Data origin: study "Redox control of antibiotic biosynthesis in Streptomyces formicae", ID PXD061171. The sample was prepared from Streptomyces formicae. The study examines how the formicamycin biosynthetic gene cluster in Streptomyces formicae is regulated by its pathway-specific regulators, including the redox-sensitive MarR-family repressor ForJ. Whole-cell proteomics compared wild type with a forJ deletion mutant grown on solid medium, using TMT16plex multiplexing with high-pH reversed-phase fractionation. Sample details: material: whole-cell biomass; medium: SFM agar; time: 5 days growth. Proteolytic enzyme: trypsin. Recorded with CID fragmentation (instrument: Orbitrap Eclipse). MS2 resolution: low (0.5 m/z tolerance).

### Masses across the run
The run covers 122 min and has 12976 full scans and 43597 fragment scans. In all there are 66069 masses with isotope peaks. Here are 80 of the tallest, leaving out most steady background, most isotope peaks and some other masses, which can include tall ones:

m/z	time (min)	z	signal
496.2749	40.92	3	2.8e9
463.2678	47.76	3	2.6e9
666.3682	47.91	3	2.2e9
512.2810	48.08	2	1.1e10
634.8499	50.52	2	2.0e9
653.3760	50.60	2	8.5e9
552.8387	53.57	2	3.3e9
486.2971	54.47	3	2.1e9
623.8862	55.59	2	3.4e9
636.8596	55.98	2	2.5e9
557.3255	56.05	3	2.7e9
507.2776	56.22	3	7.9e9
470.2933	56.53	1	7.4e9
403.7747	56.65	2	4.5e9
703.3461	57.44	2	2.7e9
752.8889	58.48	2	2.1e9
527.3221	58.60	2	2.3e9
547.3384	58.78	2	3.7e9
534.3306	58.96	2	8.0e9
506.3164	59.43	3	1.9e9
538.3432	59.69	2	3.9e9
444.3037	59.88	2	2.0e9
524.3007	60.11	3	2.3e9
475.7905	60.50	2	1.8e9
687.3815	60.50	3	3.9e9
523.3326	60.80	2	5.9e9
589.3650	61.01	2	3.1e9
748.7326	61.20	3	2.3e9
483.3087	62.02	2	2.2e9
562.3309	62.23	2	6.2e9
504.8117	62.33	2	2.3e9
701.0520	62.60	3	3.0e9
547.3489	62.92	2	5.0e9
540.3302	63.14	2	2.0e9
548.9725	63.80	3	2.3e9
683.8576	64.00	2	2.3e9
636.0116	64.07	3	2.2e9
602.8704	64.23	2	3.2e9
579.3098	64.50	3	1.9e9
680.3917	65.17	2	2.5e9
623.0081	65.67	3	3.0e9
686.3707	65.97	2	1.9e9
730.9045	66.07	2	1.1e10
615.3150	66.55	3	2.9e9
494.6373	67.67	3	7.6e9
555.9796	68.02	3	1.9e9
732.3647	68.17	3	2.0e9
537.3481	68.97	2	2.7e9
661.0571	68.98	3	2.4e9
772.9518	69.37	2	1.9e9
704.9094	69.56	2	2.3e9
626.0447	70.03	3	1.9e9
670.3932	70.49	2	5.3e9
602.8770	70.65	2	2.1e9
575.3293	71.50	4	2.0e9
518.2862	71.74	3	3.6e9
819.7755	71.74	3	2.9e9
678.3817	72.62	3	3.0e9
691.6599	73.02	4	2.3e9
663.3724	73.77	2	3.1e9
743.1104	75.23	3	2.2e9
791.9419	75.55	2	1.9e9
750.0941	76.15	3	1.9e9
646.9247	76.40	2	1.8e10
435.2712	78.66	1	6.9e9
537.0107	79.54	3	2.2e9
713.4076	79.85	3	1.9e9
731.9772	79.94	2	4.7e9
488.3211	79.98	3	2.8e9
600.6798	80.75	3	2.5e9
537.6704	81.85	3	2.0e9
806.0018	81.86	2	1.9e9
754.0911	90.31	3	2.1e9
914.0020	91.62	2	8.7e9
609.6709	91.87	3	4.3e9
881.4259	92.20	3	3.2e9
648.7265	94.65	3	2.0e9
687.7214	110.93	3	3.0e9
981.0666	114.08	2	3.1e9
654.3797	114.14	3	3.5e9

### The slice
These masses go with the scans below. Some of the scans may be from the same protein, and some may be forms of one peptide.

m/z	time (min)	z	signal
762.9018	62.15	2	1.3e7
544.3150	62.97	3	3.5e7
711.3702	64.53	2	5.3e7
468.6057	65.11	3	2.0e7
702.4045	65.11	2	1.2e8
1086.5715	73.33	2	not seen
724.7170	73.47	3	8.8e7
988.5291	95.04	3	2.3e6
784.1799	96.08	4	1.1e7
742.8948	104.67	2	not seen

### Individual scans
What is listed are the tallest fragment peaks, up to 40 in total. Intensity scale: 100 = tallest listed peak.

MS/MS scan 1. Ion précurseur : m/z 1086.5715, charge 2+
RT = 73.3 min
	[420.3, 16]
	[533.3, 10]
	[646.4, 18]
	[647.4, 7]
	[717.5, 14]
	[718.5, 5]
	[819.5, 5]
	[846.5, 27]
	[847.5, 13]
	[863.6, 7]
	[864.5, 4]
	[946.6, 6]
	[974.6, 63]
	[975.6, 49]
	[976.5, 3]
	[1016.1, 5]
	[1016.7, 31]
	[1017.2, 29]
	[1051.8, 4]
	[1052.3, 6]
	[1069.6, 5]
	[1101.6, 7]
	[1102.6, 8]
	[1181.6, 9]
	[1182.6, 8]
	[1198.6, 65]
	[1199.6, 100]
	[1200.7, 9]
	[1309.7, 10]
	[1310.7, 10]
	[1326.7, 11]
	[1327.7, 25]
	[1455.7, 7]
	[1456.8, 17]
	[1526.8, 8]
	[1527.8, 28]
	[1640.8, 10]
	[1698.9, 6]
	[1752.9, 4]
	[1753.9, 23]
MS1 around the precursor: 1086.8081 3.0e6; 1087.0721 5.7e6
Matched peaks: 819.5 = y7 | 1101.6 = y10 +PAN | 1198.6 = y11 +P | 1326.7 = y12 +Q | 1455.7 = y13 +E | 1526.8 = y14 +A | 1752.9 = y16 +LL | 420.3 = b1 +[TMTpro]-D | 533.3 = b2 +L | 646.4 = b3 +L | 717.5 = b4 +A | 846.5 = b5 +E | 974.6 = b6 +Q | 1181.6 = y11-NH3 | 1309.7 = y12-NH3 | 946.6 = a6 | 647.4 = b3 isotope | 718.5 = b4 isotope | 847.5 = b5 isotope | 975.6 = b6 isotope | 1182.6 = y11-NH3 isotope
Candidate: [TMTpro]-DLLAEQPPANSTGVWNR 99%
From: L-glutamate gamma-semialdehyde dehydrogenase (KY5_5680, A0A291QGL3)

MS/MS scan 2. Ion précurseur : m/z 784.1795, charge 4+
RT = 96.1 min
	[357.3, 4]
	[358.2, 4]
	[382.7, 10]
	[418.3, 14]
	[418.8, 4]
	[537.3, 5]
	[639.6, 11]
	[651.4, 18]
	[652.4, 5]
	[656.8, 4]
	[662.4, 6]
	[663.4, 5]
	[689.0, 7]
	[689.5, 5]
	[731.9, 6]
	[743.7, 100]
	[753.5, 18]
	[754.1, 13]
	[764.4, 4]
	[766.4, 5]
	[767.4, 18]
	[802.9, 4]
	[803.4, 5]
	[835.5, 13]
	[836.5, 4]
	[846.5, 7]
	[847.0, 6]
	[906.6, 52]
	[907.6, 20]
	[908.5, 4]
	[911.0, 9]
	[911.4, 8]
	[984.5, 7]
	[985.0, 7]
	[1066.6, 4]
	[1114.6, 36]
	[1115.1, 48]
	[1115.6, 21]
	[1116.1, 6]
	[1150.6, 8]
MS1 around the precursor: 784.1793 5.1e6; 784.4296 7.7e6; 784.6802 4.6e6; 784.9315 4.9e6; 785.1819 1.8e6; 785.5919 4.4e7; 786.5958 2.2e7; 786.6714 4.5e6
Matched peaks: 662.4 = y3 +PNK[TMTpro] | 639.6 = y8++ | 689.0 = y9++ +V | 753.5 = y10++ +E | 802.9 = y11++ +V | 846.5 = y12++ +S | 911.0 = y13++ +E | 984.5 = y14++ +F | 1115.1 = y16++ +PY | 743.7 = y16+++ | 767.4 = y17+++ +A | 651.4 = b3 +[TMTpro]-FAQ | 764.4 = b4 +L | 382.7 = b4++ | 835.5 = b5 +A | 418.3 = b5++ | 906.6 = b6 +A | 652.4 = b3 isotope | 836.5 = b5 isotope | 907.6 = b6 isotope
Candidate: [TMTpro]-FAQLAAPYFESVEVVELHHPNK[TMTpro] 99%
From: 4-hydroxy-tetrahydrodipicolinate reductase (dapB, A0A291QHG9)

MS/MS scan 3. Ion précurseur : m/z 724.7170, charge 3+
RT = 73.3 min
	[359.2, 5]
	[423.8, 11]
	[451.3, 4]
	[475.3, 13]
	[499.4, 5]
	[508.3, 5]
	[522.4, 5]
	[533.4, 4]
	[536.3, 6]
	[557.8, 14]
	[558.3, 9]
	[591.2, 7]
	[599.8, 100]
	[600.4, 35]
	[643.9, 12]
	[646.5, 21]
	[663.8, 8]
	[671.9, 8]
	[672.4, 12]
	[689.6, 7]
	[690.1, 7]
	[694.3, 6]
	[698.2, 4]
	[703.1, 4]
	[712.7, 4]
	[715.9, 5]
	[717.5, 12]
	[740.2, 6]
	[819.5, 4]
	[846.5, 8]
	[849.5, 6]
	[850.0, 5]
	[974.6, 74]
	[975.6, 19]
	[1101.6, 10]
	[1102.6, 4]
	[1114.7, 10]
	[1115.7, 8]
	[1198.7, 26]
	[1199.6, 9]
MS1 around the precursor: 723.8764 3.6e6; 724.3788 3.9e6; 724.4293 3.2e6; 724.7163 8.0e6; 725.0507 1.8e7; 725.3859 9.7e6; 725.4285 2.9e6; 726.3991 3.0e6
The same neutral mass as scan 1, at another charge and at about the same time. Shared peaks include that scan's b2, b3, b4, b5, b6, y7, y10 and y11.
Matched peaks: 475.3 = y3 +WNR | 819.5 = y7 | 1101.6 = y10 +PAN | 1198.7 = y11 +P | 599.8 = y11++ | 663.8 = y12++ +Q | 533.4 = b2 +[TMTpro]-DL | 646.5 = b3 +L | 717.5 = b4 +A | 846.5 = b5 +E | 423.8 = b5++ | 974.6 = b6 +Q | 849.5 = b14++ | 689.6 = a4 | 975.6 = b6 isotope | 1102.6 = y10 isotope | 1199.6 = y11 isotope
Candidate: [TMTpro]-DLLAEQPPANSTGVWNR 99%
From: L-glutamate gamma-semialdehyde dehydrogenase (KY5_5680, A0A291QGL3)

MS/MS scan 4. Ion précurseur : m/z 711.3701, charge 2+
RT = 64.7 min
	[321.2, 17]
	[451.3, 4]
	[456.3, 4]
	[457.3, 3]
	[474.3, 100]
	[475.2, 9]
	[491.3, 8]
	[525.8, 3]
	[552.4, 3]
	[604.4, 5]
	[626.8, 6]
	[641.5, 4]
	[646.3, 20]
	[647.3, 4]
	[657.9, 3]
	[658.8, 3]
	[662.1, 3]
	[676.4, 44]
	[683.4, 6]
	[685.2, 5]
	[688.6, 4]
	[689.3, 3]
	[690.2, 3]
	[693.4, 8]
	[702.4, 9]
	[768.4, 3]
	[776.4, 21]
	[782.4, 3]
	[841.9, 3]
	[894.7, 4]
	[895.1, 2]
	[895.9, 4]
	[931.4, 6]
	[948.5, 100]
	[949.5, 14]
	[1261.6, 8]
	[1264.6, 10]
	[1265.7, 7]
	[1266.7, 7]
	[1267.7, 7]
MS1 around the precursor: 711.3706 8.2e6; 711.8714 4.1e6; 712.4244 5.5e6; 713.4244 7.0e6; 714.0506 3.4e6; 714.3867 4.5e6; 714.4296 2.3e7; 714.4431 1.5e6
Matched peaks: 474.3 = y4 | 646.3 = y6 +GD | 931.4 = y9 +LGD | 491.3 = b1 +[TMTpro]-W | 604.4 = b2 +L | 776.4 = b4 +GD | 948.5 = b6 +GD | 456.3 = y4-H2O | 702.4 = parent-H2O++ | 475.2 = y4 isotope | 647.3 = y6 isotope | 949.5 = b6 isotope
Candidate: [TMTpro]-WLGDGDPTTR 90%
From: Bacterioferritin (KY5_0121c, A0A291Q0E6)

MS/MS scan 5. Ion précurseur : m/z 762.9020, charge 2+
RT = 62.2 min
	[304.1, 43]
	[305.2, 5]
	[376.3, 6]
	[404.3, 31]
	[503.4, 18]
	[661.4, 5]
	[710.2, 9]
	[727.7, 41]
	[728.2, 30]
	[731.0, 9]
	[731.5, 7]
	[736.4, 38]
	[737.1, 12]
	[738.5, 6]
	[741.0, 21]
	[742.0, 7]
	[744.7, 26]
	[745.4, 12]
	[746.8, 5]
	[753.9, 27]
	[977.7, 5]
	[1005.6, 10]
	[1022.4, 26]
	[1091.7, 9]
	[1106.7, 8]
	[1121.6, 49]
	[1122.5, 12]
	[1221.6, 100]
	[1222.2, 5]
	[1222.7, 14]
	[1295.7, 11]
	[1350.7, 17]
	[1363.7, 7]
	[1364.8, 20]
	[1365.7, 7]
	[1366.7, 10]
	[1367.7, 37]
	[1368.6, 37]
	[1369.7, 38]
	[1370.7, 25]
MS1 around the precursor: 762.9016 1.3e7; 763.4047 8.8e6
Matched peaks: 304.1 = y2 +ER | 1022.4 = y9 | 1121.6 = y10 +V | 404.3 = b1 +[TMTpro]-V | 503.4 = b2 +V | 661.4 = b4 +GT | 1005.6 = b7 +TGW | 1106.7 = b8 +T | 1221.6 = b9 +D | 1350.7 = b10 +E | 745.4 = y6-H2O | 376.3 = a1 | 977.7 = a7 | 753.9 = parent-H2O++ | 1122.5 = y10 isotope
Candidate: [TMTpro]-VVGTTGWTDER 99%
From: 4-hydroxy-tetrahydrodipicolinate reductase (dapB, A0A291QHG9)

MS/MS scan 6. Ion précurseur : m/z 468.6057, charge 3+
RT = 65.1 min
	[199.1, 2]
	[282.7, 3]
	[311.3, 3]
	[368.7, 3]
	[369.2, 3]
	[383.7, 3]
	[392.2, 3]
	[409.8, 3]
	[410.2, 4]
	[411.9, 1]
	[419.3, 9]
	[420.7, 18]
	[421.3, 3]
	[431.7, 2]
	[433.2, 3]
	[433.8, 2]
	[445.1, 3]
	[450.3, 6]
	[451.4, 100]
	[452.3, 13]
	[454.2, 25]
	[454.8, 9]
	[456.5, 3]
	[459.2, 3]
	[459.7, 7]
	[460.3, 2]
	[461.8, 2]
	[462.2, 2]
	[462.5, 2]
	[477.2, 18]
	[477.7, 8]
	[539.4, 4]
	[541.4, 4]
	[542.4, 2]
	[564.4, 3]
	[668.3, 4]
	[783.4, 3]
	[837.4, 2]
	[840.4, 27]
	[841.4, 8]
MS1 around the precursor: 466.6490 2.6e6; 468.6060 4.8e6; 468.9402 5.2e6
Matched peaks: 451.4 = y1 +K[TMTpro] | 564.4 = y2 +L | 282.7 = y2++ | 311.3 = y3++ +G | 368.7 = y4++ +D | 539.4 = b2 +[TMTpro]-SF | 668.3 = b3 +E | 783.4 = b4 +D | 840.4 = b5 +G | 420.7 = b5++ | 477.2 = b6++ +L | 452.3 = y1 isotope | 841.4 = b5 isotope
Candidate: [TMTpro]-SFEDGLK[TMTpro] 99%
From: Zinc ABC transporter, periplasmic-binding protein ZnuA (KY5_2610, A0A291Q7W1)

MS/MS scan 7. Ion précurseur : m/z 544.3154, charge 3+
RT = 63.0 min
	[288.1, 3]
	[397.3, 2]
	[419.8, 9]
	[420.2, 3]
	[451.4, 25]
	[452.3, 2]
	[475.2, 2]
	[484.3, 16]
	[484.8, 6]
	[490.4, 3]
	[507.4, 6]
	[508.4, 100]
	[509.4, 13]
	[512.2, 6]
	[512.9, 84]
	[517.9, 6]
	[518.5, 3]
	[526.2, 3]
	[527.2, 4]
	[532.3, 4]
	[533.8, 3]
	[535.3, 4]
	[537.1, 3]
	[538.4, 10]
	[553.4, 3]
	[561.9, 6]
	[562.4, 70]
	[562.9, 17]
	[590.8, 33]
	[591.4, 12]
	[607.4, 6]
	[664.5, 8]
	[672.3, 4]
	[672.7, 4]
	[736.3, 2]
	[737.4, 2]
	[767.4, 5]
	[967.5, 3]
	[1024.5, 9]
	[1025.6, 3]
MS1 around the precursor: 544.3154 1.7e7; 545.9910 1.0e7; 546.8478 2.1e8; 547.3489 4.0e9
Matched peaks: 451.4 = y1 +K[TMTpro] | 508.4 = y2 +G | 607.4 = y3 +V | 664.5 = y4 +G | 397.3 = y5++ +E | 767.4 = b4 | 419.8 = b5++ +A | 967.5 = b6 +E | 484.3 = b6++ | 1024.5 = b7 +G | 512.9 = b7++ | 562.4 = b8++ +V | 590.8 = b9++ +G | 490.4 = y2-H2O | 475.2 = b6-H2O++ | 553.4 = b8-H2O++ | 452.3 = y1 isotope | 509.4 = y2 isotope | 1025.6 = b7 isotope
Candidate: [TMTpro]-YAEVAEGVGK[TMTpro] 99%
From: Zinc ABC transporter, periplasmic-binding protein ZnuA (KY5_2610, A0A291Q7W1)

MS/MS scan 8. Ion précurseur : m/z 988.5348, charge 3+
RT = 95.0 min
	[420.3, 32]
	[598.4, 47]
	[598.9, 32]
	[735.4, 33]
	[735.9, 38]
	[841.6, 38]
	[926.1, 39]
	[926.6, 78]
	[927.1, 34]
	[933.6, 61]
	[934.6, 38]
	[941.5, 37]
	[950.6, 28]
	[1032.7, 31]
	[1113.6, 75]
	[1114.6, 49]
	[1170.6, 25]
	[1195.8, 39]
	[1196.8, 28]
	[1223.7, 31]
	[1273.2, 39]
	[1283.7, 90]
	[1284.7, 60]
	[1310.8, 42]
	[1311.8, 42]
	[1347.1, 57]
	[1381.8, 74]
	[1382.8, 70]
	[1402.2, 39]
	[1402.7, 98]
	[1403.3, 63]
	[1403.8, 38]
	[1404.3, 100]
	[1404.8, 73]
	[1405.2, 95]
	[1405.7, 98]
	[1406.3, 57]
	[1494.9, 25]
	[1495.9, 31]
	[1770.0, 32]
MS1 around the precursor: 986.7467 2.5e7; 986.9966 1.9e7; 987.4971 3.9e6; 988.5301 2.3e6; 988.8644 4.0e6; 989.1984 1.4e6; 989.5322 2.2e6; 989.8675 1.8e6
Matched peaks: 933.6 = y6 | 1032.7 = y7 +V | 1195.8 = y8 +Y | 1310.8 = y9 +D | 1381.8 = y10 +A | 1494.9 = y11 +I | 926.1 = y14++ +GLW | 420.3 = b1 +[TMTpro]-D | 941.5 = b6 | 1113.6 = b8 +GD | 1170.6 = b9 +G | 1283.7 = b10 +L | 735.4 = b11++ +W | 1347.1 = b20++ | 934.6 = y6 isotope | 1114.6 = b8 isotope | 1196.8 = y8 isotope | 1284.7 = b10 isotope | 1311.8 = y9 isotope | 1382.8 = y10 isotope
Candidate: [TMTpro]-DVTSYAGDGLWIADYVTAGK[TMTpro]PR 99%
From: Hydrolase (KY5_5603, A0A291QG01)

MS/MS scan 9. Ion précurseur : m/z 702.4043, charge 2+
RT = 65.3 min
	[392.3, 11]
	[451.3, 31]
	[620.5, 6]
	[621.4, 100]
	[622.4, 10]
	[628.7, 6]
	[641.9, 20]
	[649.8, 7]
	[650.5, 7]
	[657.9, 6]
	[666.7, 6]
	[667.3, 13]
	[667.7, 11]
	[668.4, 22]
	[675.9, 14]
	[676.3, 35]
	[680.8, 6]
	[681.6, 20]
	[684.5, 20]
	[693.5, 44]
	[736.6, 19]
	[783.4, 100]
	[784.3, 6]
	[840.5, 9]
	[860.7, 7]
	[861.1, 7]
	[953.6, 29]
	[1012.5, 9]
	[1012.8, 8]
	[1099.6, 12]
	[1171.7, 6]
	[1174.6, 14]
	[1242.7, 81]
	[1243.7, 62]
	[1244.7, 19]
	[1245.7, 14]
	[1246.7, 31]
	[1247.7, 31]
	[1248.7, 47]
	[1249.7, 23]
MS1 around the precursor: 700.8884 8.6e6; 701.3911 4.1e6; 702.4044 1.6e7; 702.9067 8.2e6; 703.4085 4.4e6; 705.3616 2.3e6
The same neutral mass as scan 6, at another charge and at about the same time. Shared peaks include that scan's b3, b4, b5 and y1.
Matched peaks: 451.3 = y1 +K[TMTpro] | 621.4 = y3 +GL | 736.6 = y4 +D | 1012.5 = y6 +FE | 392.3 = b1 +[TMTpro]-S | 668.4 = b3 +FE | 783.4 = b4 +D | 840.5 = b5 +G | 953.6 = b6 +L | 650.5 = b3-H2O | 693.5 = parent-H2O++ | 622.4 = y3 isotope | 784.3 = b4 isotope
Candidate: [TMTpro]-SFEDGLK[TMTpro] 98%
From: Zinc ABC transporter, periplasmic-binding protein ZnuA (KY5_2610, A0A291Q7W1)

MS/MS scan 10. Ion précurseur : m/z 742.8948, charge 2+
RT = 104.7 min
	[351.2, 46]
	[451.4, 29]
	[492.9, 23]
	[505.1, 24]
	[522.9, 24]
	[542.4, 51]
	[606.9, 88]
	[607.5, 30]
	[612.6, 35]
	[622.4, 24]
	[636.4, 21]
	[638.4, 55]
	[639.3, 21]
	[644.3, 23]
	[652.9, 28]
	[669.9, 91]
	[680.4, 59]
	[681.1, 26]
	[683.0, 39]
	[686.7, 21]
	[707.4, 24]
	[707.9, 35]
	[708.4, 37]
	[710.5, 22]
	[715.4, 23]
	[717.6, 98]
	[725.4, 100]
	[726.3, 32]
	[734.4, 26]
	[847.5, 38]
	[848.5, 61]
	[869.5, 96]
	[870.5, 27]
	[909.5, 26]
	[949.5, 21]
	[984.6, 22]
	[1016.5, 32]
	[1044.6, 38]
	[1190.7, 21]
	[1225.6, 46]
Matched peaks: none
Candidate: no confident match

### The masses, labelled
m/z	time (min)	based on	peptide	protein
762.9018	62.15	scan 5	[TMTpro]-VVGTTGWTDER	dapB
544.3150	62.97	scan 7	[TMTpro]-YAEVAEGVGK[TMTpro]	Zinc ABC transporter, periplasmic-binding protein ZnuA (A0A291Q7W1)
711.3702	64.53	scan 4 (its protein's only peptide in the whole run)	[TMTpro]-WLGDGDPTTR	Bacterioferritin (A0A291Q0E6) (rests on one peptide)
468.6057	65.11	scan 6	[TMTpro]-SFEDGLK[TMTpro]	Zinc ABC transporter, periplasmic-binding protein ZnuA (A0A291Q7W1)
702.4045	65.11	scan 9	[TMTpro]-SFEDGLK[TMTpro]	Zinc ABC transporter, periplasmic-binding protein ZnuA (A0A291Q7W1)
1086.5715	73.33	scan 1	[TMTpro]-DLLAEQPPANSTGVWNR	L-glutamate gamma-semialdehyde dehydrogenase (A0A291QGL3)
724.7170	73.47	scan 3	[TMTpro]-DLLAEQPPANSTGVWNR	L-glutamate gamma-semialdehyde dehydrogenase (A0A291QGL3)
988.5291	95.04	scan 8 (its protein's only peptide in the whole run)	[TMTpro]-DVTSYAGDGLWIADYVTAGK[TMTpro]PR	Hydrolase (A0A291QG01) (rests on one peptide)
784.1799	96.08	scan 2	[TMTpro]-FAQLAAPYFESVEVVELHHPNK[TMTpro]	dapB
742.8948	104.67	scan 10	no label	-

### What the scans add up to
- Scans 2 and 5: 2 peptides of 4-hydroxy-tetrahydrodipicolinate reductase (dapB, A0A291QHG9). These scans cover residues 76-86 and 118-139 of its 250 residues.
- Scans 6, 7 and 9: 2 peptides of Zinc ABC transporter, periplasmic-binding protein ZnuA (KY5_2610, A0A291Q7W1). These scans cover residues 160-169 and 199-205 of its 320 residues.